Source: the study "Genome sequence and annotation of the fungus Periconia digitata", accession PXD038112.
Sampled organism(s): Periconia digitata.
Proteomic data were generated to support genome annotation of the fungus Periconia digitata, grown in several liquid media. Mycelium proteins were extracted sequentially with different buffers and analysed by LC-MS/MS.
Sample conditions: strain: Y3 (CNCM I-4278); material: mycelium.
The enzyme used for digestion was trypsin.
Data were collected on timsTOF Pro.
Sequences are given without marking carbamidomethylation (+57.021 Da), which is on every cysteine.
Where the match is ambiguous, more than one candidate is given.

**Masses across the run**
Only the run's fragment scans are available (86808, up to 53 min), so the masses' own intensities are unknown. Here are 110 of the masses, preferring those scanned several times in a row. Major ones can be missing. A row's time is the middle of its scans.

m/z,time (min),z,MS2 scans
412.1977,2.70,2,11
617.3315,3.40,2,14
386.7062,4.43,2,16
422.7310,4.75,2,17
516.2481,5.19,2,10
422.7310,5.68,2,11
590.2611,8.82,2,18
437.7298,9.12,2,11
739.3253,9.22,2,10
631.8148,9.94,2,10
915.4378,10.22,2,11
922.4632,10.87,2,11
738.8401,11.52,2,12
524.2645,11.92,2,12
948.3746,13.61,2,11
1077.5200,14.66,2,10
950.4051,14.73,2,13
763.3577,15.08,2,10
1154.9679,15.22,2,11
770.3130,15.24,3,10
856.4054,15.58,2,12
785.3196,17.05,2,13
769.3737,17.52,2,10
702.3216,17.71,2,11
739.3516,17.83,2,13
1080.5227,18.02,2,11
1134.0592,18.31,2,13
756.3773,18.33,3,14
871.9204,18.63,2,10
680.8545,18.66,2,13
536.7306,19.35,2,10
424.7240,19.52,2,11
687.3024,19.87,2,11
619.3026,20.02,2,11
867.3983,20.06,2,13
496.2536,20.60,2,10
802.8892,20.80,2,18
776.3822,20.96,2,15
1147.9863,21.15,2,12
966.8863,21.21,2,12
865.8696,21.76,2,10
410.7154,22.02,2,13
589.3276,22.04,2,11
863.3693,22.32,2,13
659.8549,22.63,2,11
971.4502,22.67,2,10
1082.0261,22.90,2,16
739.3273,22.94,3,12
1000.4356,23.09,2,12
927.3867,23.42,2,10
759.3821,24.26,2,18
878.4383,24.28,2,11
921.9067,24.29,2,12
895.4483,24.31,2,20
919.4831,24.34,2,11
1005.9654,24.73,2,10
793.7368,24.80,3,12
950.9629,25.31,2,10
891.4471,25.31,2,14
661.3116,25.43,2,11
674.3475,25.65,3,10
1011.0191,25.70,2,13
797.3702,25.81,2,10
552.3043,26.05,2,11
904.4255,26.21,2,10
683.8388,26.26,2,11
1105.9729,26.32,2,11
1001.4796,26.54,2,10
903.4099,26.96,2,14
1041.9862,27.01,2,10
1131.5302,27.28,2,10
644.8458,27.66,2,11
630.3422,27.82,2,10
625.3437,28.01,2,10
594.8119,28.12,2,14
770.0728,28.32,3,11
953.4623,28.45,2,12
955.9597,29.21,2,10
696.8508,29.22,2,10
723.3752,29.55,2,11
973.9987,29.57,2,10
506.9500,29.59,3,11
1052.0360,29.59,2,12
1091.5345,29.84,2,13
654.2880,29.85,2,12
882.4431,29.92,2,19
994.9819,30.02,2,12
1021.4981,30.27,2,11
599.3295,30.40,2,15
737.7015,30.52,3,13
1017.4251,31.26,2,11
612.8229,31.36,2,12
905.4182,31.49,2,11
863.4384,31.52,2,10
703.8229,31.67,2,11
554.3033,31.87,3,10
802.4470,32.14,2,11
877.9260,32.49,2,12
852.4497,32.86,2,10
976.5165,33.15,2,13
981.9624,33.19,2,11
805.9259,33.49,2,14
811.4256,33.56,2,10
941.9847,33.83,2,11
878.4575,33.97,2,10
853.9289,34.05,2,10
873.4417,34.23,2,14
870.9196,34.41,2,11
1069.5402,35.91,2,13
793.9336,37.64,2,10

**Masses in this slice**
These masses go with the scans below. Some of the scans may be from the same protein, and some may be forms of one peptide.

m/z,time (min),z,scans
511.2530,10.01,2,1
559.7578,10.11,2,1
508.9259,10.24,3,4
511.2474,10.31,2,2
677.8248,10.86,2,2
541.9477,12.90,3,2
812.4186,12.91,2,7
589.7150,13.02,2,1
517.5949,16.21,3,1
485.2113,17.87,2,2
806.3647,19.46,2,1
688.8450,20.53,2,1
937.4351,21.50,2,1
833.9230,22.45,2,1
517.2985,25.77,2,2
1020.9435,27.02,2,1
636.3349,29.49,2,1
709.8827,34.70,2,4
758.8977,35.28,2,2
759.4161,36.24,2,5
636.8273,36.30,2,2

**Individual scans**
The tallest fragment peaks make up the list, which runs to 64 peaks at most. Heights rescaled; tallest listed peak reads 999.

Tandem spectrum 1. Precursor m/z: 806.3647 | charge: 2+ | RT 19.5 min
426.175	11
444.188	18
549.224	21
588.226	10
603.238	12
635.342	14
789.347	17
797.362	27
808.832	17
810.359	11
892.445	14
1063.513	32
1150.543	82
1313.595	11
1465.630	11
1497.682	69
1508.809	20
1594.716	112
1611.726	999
Potential peptides:
1) NPSYSGNNNDAAIFK (prob. 90%)
Assigned peaks: 444.188 = b4-H2O+, 549.224 = b5+, 588.226 = b6-H2O+, 797.362 = parent-H2O++, 892.445 = y8+, 1063.513 = y10+, 1150.543 = y11+, 1313.595 = y12+, 1465.630 = b14+, 1497.682 = y14+, 1611.726 = parent+

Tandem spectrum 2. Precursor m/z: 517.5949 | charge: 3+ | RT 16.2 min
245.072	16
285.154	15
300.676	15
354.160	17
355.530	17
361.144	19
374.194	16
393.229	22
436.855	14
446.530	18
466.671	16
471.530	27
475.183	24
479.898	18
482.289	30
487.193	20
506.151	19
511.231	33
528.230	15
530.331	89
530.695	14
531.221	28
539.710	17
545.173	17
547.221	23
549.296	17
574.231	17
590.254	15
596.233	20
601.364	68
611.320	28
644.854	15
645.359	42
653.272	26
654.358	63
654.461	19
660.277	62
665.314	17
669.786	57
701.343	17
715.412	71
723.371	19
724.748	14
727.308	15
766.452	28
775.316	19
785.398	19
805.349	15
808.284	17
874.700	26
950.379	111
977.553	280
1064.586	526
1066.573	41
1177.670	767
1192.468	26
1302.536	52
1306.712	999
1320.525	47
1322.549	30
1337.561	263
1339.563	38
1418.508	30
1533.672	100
Potential peptides:
1) DEELSPNQRPPLR (prob. 60%)
Assigned peaks: 245.072 = b2+, 393.229 = y10+++, 574.231 = b5+, 644.854 = y11-H2O++, 653.272 = b6-H2O+, 977.553 = y8+, 1064.586 = y9+, 1177.670 = y10+, 1306.712 = y11+

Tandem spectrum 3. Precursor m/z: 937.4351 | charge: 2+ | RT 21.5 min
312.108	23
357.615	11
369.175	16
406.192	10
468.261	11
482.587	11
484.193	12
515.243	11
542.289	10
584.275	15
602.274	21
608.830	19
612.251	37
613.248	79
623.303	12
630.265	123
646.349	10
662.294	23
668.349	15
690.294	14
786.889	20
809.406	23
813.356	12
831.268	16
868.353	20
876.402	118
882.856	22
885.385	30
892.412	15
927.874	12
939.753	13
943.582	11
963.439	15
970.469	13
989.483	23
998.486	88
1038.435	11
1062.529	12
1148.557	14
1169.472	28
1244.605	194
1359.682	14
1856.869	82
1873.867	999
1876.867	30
Potential peptides:
1) GEDNTLPSALPESSNSQK (prob. 60%)
Assigned peaks: 602.274 = a6+, 612.251 = b6-H2O+, 613.248 = b6-NH3+, 630.265 = b6+, 786.889 = y15++, 868.353 = b9-NH3+, 876.402 = y8+, 885.385 = b9+, 989.483 = y9+, 998.486 = b10+, 1244.605 = y12+, 1873.867 = parent+

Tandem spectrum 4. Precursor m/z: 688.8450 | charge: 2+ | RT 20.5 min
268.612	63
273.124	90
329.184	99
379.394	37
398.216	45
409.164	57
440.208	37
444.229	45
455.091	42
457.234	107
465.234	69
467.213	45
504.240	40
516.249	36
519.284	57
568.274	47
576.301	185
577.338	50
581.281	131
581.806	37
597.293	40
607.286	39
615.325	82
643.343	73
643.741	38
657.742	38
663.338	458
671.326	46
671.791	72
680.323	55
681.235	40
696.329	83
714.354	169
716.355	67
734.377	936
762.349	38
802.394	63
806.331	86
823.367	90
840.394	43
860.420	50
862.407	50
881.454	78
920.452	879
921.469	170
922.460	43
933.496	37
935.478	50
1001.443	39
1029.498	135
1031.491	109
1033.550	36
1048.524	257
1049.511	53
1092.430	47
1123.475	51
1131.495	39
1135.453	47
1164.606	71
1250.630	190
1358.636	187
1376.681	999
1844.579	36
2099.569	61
Potential peptides:
1) AGSIQWASGGVTSR (prob. 90%)
Assigned peaks: 329.184 = b4+, 440.208 = b5-NH3+, 457.234 = b5+, 516.249 = y10-NH3++, 519.284 = y5+, 576.301 = y6+, 663.338 = y7+, 680.323 = parent-NH3++, 696.329 = b7-H2O+, 714.354 = b7+, 716.355 = y8-H2O+, 734.377 = y8+, 840.394 = b9-H2O+, 920.452 = y9+, 1031.491 = y10-NH3+, 1048.524 = y10+, 1376.681 = parent+

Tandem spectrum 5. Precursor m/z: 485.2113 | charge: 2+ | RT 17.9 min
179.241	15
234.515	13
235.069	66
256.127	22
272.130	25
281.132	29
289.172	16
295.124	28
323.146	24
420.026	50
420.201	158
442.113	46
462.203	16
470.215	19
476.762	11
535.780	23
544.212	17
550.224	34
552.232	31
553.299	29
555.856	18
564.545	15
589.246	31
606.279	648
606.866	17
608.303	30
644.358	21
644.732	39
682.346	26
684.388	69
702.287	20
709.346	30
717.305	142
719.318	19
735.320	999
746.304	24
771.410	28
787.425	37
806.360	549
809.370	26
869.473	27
Potential peptides:
1) YAEWMGGR (prob. 99%)
Assigned peaks: 420.201 = y4+, 550.224 = b4+, 606.279 = y5+, 717.305 = y6-H2O+, 735.320 = y6+, 806.360 = y7+

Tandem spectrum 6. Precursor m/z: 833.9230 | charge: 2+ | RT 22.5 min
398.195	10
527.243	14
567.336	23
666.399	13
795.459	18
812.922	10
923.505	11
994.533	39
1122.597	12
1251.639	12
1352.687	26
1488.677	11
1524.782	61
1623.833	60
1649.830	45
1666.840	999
Potential peptides:
1) [Carbamyl]-VATTEQAQEVHAAIR (prob. 85%)
Assigned peaks: 527.243 = b5-H2O+, 567.336 = y5+, 666.399 = y6+, 795.459 = y7+, 923.505 = y8+, 994.533 = y9+, 1122.597 = y10+, 1251.639 = y11+, 1352.687 = y12+, 1524.782 = y14+, 1666.840 = parent+

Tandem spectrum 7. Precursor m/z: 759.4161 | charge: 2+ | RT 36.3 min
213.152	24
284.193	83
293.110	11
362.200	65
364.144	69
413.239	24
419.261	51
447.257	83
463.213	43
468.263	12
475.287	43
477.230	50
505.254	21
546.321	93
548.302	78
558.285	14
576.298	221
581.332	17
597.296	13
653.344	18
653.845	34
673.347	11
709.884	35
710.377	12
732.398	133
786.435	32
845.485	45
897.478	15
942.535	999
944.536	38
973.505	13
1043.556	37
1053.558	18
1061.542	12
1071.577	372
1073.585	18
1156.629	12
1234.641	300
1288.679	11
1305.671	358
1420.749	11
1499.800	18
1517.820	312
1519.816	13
Potential peptides:
1) VIAYEPIWAIGTGK (prob. 99%)
Assigned peaks: 284.193 = b3+, 293.110 = internal YE, 362.200 = y4+, 419.261 = a4+, 447.257 = b4+, 475.287 = y5+, 477.230 = internal IAYE, 546.321 = y6+, 548.302 = a5+, 558.285 = b5-H2O+, 576.298 = b5+, 653.344 = y12++, 673.347 = b6+, 709.884 = y13++, 732.398 = y7+, 786.435 = b7+, 845.485 = y8+, 942.535 = y9+, 1043.556 = b9+, 1053.558 = y10-H2O+, 1071.577 = y10+, 1156.629 = b10+, 1234.641 = y11+, 1305.671 = y12+, 1517.820 = parent+

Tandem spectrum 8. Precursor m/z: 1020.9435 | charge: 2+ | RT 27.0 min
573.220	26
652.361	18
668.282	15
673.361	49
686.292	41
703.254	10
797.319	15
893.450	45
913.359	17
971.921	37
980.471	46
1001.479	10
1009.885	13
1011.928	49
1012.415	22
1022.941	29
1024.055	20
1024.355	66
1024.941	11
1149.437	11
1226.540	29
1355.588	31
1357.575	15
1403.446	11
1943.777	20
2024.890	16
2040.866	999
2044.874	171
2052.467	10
Potential peptides:
1) ENAEELEDMSGYGNVGGAAK (prob. 90%)
Assigned peaks: 573.220 = b5+, 668.282 = b6-H2O+, 673.361 = y8+, 686.292 = b6+, 797.319 = b7-H2O+, 893.450 = y10+, 913.359 = b8-NH3+, 980.471 = y11+, 1011.928 = parent-H2O++, 1012.415 = parent-NH3++, 1226.540 = y13+, 1355.588 = y14+, 2040.866 = parent+

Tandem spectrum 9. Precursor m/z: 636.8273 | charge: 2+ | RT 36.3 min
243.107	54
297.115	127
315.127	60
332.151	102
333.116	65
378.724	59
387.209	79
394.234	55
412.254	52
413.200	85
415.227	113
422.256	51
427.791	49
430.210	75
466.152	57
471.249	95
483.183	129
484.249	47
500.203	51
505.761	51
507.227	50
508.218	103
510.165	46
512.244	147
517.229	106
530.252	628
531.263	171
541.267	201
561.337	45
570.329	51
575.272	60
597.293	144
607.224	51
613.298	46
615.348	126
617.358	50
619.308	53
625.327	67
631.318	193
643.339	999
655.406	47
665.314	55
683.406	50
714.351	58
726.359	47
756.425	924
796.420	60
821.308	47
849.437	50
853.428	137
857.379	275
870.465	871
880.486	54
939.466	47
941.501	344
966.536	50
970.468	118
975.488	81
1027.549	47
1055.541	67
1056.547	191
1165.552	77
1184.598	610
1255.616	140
Potential peptides:
1) PAFVDIINANQA (prob. 99%)
Assigned peaks: 243.107 = internal NQ, 315.127 = y3-NH3+, 332.151 = y3+, 412.254 = internal IINA, 415.227 = b4+, 500.203 = y5-NH3+, 512.244 = b5-H2O+, 517.229 = y5+, 530.252 = b5+, 613.298 = y6-NH3+, 615.348 = a6+, 625.327 = b6-H2O+, 643.339 = b6+, 726.359 = y7-NH3+, 756.425 = b7+, 853.428 = b8-NH3+, 870.465 = b8+, 939.466 = y9-H2O+, 941.501 = b9+, 1027.549 = a10+, 1055.541 = b10+

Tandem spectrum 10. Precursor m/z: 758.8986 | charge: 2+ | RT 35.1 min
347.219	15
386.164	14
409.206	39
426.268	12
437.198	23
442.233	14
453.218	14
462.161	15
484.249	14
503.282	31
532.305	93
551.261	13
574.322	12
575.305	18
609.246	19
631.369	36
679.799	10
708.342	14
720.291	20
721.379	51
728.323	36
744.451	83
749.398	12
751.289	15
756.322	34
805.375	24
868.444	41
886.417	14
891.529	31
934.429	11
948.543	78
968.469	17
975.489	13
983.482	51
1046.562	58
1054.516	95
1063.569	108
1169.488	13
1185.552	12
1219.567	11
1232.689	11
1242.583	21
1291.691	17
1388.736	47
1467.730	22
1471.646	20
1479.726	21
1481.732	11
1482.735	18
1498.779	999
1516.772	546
Potential peptides:
1) QPDIDGFLVGGASLK (prob. 99%)
Assigned peaks: 347.219 = y3+, 437.198 = b4-NH3+, 532.305 = y6+, 609.246 = b6-NH3+, 631.369 = y7+, 744.451 = y8+, 756.322 = b7-NH3+, 886.417 = b8+, 891.529 = y9+, 948.543 = y10+, 968.469 = b9-NH3+, 1046.562 = y11-NH3+, 1063.569 = y11+, 1291.691 = y13+, 1388.736 = y14+

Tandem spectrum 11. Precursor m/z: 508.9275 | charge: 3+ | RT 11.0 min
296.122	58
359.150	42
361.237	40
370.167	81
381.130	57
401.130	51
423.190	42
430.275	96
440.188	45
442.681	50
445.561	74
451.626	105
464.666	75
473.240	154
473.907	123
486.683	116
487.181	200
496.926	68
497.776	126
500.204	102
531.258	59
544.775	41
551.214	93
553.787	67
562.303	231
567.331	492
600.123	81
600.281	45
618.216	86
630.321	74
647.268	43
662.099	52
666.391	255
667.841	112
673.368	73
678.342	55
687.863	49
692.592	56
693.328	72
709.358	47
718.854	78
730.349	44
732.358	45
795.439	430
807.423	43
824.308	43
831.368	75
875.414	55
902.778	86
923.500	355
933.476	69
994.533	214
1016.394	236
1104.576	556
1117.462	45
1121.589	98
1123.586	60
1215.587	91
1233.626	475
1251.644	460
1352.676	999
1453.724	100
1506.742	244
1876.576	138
Relative to scan 6, this peptide measures about 142.07 Da lighter. Recurring here: scan 6's y5+, y6+, y8+, y9+, y11+ and y12+.
Potential peptides:
1) ATTEQAQEVHAAIR (prob. 99%)
Assigned peaks: 430.275 = y4+, 497.776 = y9++, 567.331 = y5+, 666.391 = y6+, 667.841 = y12-H2O++, 718.854 = y13-NH3++, 795.439 = y7+, 923.500 = y8+, 994.533 = y9+, 1104.576 = y10-H2O+, 1233.626 = y11-H2O+, 1251.644 = y11+, 1352.676 = y12+, 1453.724 = y13+

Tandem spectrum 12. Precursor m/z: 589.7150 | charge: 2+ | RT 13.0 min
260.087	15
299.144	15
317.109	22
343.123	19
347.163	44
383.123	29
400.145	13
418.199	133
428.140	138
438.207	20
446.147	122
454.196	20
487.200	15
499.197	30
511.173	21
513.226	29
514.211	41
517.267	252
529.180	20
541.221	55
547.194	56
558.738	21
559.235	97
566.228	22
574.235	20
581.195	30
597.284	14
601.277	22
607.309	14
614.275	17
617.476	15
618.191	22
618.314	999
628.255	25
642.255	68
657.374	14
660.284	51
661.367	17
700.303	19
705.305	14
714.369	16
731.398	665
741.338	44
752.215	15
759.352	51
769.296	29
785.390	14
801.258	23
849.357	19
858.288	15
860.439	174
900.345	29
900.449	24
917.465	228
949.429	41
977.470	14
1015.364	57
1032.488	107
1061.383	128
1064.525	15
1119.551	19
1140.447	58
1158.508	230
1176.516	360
Potential peptides:
1) YDMYDDDNK (prob. 60%)
Assigned peaks: 581.195 = parent-NH3++, 769.296 = y6+, 900.345 = y7+, 1015.364 = y8+
Likely interfering peptide: GSDGEITVADGR (2+), giving 260.087 = b3+, 317.109 = b4+, 559.235 = b6+, 660.284 = b7+, 759.352 = b8+, 917.465 = y9+

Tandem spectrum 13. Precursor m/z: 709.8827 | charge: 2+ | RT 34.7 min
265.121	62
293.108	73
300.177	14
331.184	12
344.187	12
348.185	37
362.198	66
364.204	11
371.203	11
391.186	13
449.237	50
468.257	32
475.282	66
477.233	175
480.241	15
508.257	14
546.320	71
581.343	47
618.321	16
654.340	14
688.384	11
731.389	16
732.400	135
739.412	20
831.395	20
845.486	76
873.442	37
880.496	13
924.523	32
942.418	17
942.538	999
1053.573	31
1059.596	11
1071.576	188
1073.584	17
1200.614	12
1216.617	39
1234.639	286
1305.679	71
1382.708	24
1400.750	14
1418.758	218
Against scan 7, this peptide measures about 99.07 Da lighter. The peaks in common include scan 7's y5+, y6+, y7+, y8+, y9+, y10+, y11+ and y12+. Shifted by that mass: scan 7's b4+ to 348.185 (b3+ here), b5+ to 477.233 (b4+ here).
Potential peptides:
1) IAYEPIWAIGTGK (prob. 99%)
Assigned peaks: 344.187 = y4-H2O+, 348.185 = b3+, 362.198 = y4+, 371.203 = internal IWA, 449.237 = a4+, 468.257 = internal PIWA, 475.282 = y5+, 477.233 = b4+, 546.320 = y6+, 581.343 = internal PIWAI, 732.400 = y7+, 845.486 = y8+, 873.442 = b7+, 924.523 = y9-H2O+, 942.538 = y9+, 1053.573 = y10-H2O+, 1071.576 = y10+, 1216.617 = y11-H2O+, 1234.639 = y11+, 1305.679 = y12+, 1418.758 = parent+

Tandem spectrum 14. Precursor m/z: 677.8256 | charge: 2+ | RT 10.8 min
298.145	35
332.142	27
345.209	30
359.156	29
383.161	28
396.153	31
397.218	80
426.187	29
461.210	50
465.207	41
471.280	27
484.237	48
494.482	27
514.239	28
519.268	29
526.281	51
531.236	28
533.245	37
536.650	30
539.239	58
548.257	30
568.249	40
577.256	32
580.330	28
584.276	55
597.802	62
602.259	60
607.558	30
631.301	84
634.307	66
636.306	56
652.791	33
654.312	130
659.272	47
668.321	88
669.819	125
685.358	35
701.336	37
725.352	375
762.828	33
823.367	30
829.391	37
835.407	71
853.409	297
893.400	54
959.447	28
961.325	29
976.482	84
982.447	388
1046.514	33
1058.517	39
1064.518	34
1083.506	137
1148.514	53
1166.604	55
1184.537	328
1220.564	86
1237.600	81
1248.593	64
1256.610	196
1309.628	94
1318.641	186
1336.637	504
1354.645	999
Potential peptides:
1) VATTEQAQEVHAA (prob. 99%)
Assigned peaks: 298.145 = y3+, 332.142 = internal TTE, 397.218 = y4+, 484.237 = b5-H2O+, 533.245 = y10-H2O++, 584.276 = y11-NH3++, 597.802 = b11++, 636.306 = y6-H2O+, 654.312 = y6+, 701.336 = b7+, 725.352 = y7+, 829.391 = b8+, 835.407 = y8-H2O+, 853.409 = y8+, 982.447 = y9+, 1083.506 = y10+, 1184.537 = y11+, 1237.600 = y12-H2O+, 1248.593 = b12-NH3+, 1354.645 = parent+

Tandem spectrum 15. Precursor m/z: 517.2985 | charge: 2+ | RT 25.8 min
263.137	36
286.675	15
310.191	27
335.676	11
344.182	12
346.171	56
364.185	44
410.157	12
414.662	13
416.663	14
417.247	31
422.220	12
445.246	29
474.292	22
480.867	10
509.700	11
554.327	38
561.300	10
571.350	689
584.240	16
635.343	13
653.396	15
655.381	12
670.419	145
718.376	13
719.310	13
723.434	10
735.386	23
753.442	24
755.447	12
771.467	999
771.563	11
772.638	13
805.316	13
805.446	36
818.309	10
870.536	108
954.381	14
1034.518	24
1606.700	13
Potential peptides:
1) YVTVPIVSR (prob. 99%)
Assigned peaks: 263.137 = b2+, 346.171 = b3-H2O+, 364.185 = b3+, 445.246 = b4-H2O+, 554.327 = y5-NH3+, 571.350 = y5+, 653.396 = y6-NH3+, 655.381 = b6-H2O+, 670.419 = y6+, 771.467 = y7+, 870.536 = y8+

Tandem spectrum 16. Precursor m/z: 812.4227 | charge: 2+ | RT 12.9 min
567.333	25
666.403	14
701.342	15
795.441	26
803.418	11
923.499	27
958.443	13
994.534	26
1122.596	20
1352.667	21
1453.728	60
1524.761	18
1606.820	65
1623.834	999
Against scan 6, the neutral mass is about 43.00 Da lighter. Shared peaks include scan 6's y5+, y6+, y7+, y8+, y9+, y10+, y12+ and y14+.
Potential peptides:
1) VATTEQAQEVHAAIR (prob. 99%)
Assigned peaks: 567.333 = y5+, 666.403 = y6+, 701.342 = b7+, 795.441 = y7+, 803.418 = parent-H2O++, 923.499 = y8+, 958.443 = b9+, 994.534 = y9+, 1122.596 = y10+, 1352.667 = y12+, 1453.728 = y13+, 1524.761 = y14+, 1623.834 = parent+

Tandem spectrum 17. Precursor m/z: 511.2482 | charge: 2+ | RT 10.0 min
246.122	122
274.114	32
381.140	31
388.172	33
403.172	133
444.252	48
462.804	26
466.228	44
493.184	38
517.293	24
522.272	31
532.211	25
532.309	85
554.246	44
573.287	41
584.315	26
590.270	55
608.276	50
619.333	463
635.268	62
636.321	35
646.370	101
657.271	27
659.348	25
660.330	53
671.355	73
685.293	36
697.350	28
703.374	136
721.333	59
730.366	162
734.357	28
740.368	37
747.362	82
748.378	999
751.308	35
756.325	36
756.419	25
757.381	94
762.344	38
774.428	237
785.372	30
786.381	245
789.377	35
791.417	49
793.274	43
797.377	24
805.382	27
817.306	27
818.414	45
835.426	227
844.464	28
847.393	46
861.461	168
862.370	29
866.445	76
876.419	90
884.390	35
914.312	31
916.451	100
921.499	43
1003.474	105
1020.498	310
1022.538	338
Potential peptides:
1) CLESVNATK (prob. 70%)
Assigned peaks: 246.122 = a2+, 403.172 = b3+, 532.309 = y5+, 619.333 = y6+, 685.293 = b6-H2O+, 730.366 = y7-H2O+, 748.378 = y7+, 756.325 = b7-H2O+, 861.461 = y8+

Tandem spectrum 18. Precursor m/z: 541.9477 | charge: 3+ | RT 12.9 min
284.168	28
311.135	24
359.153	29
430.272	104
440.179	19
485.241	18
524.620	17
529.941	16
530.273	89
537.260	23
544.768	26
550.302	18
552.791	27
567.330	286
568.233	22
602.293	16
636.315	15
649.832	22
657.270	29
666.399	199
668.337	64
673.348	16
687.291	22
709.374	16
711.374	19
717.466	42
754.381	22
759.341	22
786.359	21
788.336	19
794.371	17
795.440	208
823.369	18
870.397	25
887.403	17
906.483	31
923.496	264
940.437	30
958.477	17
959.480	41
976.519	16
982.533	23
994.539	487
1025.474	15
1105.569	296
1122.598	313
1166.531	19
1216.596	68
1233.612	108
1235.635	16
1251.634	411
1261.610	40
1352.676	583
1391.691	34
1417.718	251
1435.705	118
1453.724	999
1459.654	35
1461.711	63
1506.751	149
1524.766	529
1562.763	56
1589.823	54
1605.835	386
The same neutral mass as scan 16, in a different charge state and at about the same time. Recurring here: that scan's y6+, y7+, y8+, y9+, y10+, y12+, y13+ and y14+.
Potential peptides:
1) VATTEQAQEVHAAIR (prob. 99%)
Assigned peaks: 284.168 = y5++, 359.153 = internal TEQ, 430.272 = y4+, 550.302 = y5-NH3+, 552.791 = y10-H2O++, 567.330 = y5+, 666.399 = y6+, 668.337 = y12-NH3++, 795.440 = y7+, 923.496 = y8+, 940.437 = b9-H2O+, 976.519 = y9-H2O+, 994.539 = y9+, 1105.569 = y10-NH3+, 1122.598 = y10+, 1233.612 = y11-H2O+, 1251.634 = y11+, 1352.676 = y12+, 1435.705 = y13-H2O+, 1453.724 = y13+, 1506.751 = y14-H2O+, 1524.766 = y14+

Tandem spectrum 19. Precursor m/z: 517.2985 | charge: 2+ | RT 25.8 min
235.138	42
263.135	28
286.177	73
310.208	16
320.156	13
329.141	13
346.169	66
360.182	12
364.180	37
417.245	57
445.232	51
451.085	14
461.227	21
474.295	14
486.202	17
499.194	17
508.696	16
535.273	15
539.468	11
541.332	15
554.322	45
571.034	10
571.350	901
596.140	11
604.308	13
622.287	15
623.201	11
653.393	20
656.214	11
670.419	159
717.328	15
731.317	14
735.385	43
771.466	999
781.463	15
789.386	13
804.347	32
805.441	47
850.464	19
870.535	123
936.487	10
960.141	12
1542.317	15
Same precursor as scan 15 and at about the same time. Recurring here: that scan's b2+, b3+, y5+, y6+, y7+ and y8+.
Potential peptides:
1) YVTVPIVSR (prob. 99%)
Assigned peaks: 235.138 = a2+, 263.135 = b2+, 286.177 = y5++, 310.208 = internal VPI, 346.169 = b3-H2O+, 364.180 = b3+, 445.232 = b4-H2O+, 474.295 = y4+, 554.322 = y5-NH3+, 571.350 = y5+, 653.393 = y6-NH3+, 670.419 = y6+, 771.466 = y7+, 870.535 = y8+

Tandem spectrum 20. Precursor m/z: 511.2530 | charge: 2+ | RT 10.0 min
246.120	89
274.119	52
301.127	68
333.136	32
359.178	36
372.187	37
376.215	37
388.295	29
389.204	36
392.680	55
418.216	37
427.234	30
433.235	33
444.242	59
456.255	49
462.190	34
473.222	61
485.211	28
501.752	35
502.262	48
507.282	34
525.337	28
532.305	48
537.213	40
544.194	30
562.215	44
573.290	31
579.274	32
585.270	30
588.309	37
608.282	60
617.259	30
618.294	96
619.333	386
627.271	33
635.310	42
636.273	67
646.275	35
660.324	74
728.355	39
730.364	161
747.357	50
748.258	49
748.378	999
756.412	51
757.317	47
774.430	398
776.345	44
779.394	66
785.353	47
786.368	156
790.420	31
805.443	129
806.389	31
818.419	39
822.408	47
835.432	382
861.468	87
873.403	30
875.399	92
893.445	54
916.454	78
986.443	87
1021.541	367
Potential peptides:
1) CLESVNATK (prob. 85%)
Assigned peaks: 274.119 = b2+, 372.187 = internal SVNA, 433.235 = y4+, 532.305 = y5+, 619.333 = y6+, 730.364 = y7-H2O+, 748.378 = y7+, 757.317 = b7-NH3+, 861.468 = y8+, 875.399 = b8+

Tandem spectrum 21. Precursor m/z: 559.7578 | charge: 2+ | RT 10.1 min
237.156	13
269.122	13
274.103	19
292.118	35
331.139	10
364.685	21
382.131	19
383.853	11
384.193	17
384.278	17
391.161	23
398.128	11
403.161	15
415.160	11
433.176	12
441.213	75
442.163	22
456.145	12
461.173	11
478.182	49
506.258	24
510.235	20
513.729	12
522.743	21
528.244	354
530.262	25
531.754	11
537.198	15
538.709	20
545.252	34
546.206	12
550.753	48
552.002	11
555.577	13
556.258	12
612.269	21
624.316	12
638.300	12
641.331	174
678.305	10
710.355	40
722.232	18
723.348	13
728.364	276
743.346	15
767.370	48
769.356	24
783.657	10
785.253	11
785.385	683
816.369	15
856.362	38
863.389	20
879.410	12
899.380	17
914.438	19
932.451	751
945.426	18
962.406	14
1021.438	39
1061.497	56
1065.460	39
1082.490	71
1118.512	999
Potential peptides:
1) GEFGSISHER (prob. 99%)
Assigned peaks: 364.685 = y6++, 384.193 = y7-H2O++, 391.161 = b4+, 441.213 = y3+, 510.235 = y4-H2O+, 528.244 = y4+, 550.753 = parent-H2O++, 641.331 = y5+, 678.305 = b7+, 710.355 = y6-H2O+, 728.364 = y6+, 767.370 = y7-H2O+, 785.385 = y7+, 914.438 = y8-H2O+, 932.451 = y8+, 1061.497 = y9+, 1118.512 = parent+

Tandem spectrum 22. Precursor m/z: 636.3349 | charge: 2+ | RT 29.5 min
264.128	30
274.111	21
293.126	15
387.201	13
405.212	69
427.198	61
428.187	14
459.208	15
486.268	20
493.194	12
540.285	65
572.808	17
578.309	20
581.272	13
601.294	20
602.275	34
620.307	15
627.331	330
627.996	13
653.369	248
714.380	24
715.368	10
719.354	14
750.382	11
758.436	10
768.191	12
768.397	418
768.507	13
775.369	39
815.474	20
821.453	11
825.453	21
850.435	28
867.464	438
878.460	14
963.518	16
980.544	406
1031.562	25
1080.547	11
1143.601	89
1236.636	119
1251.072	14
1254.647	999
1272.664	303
Potential peptides:
1) QYIVDLLHDR (prob. 99%)
Assigned peaks: 264.128 = a2+, 387.201 = b3-H2O+, 405.212 = b3+, 427.198 = y3+, 486.268 = b4-H2O+, 540.285 = y4+, 601.294 = b5-H2O+, 602.275 = b5-NH3+, 627.331 = parent-H2O++, 653.369 = y5+, 714.380 = b6-H2O+, 715.368 = b6-NH3+, 750.382 = y6-H2O+, 768.397 = y6+, 850.435 = y7-NH3+, 867.464 = y7+, 963.518 = y8-NH3+, 980.544 = y8+, 1143.601 = y9+

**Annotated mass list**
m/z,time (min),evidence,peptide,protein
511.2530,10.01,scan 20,CLESVNATK,YjgF-like protein (A0A9W4UQF5)
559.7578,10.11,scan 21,GEFGSISHER,Dolichyl-diphosphooligosaccharide--protein glycosyltransferase subunit OST2 (A0A9W4XQK8)
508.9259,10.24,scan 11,ATTEQAQEVHAAIR,Triosephosphate isomerase (A0A9W4XWJ0)
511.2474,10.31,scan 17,CLESVNATK (uncertain),"YjgF-like protein (A0A9W4UQF5), if the peptide is right"
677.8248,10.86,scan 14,VATTEQAQEVHAA,Triosephosphate isomerase (A0A9W4XWJ0)
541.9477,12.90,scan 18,VATTEQAQEVHAAIR,Triosephosphate isomerase (A0A9W4XWJ0)
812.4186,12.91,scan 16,VATTEQAQEVHAAIR,Triosephosphate isomerase (A0A9W4XWJ0)
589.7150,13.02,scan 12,YDMYDDDNK (uncertain),"DUF726-domain-containing protein (A0A9W4U3V8), if the peptide is right"
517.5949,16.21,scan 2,DEELSPNQRPPLR (uncertain),"DUF726-domain-containing protein (A0A9W4U3V8), if the peptide is right"
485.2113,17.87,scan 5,YAEWMGGR,YjgF-like protein (A0A9W4UQF5)
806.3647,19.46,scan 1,NPSYSGNNNDAAIFK,Peptidase S1 domain-containing protein (A0A9W4U276)
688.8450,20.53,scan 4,AGSIQWASGGVTSR,Peptidase S1 domain-containing protein (A0A9W4U276)
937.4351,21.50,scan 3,GEDNTLPSALPESSNSQK (uncertain),"DUF726-domain-containing protein (A0A9W4U3V8), if the peptide is right"
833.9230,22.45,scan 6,[Carbamyl]-VATTEQAQEVHAAIR,Triosephosphate isomerase (A0A9W4XWJ0)
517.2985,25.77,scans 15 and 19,YVTVPIVSR,Peptidase S1 domain-containing protein (A0A9W4U276)
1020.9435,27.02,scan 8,ENAEELEDMSGYGNVGGAAK,DUF726-domain-containing protein (A0A9W4U3V8)
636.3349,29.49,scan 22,QYIVDLLHDR,YjgF-like protein (A0A9W4UQF5)
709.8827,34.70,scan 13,IAYEPIWAIGTGK,Triosephosphate isomerase (A0A9W4XWJ0)
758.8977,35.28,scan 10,QPDIDGFLVGGASLK,Triosephosphate isomerase (A0A9W4XWJ0)
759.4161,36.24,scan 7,VIAYEPIWAIGTGK,Triosephosphate isomerase (A0A9W4XWJ0)
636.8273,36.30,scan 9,PAFVDIINANQA,Triosephosphate isomerase (A0A9W4XWJ0)

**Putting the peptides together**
- Scans 1, 4, 15 and 19: 3 peptides of Peptidase S1 domain-containing protein (PDIGIT_LOCUS662, A0A9W4U276). These scans cover residues 82-95, 102-116 and 165-173 of its 251 residues.
- Scans 5, 20 and 22: 3 peptides of YjgF-like protein (PDIGIT_LOCUS14269, A0A9W4UQF5). These scans cover residues 67-75, 83-92 and 107-114 of its 146 residues. Scan 17 may belong here too.
- Scans 6, 7, 9, 10, 11, 13, 14, 16 and 18: 7 peptides of Triosephosphate isomerase (PDIGIT_LOCUS14128, A0A9W4XWJ0). These scans cover residues 160-188 and 222-248 of its 248 residues.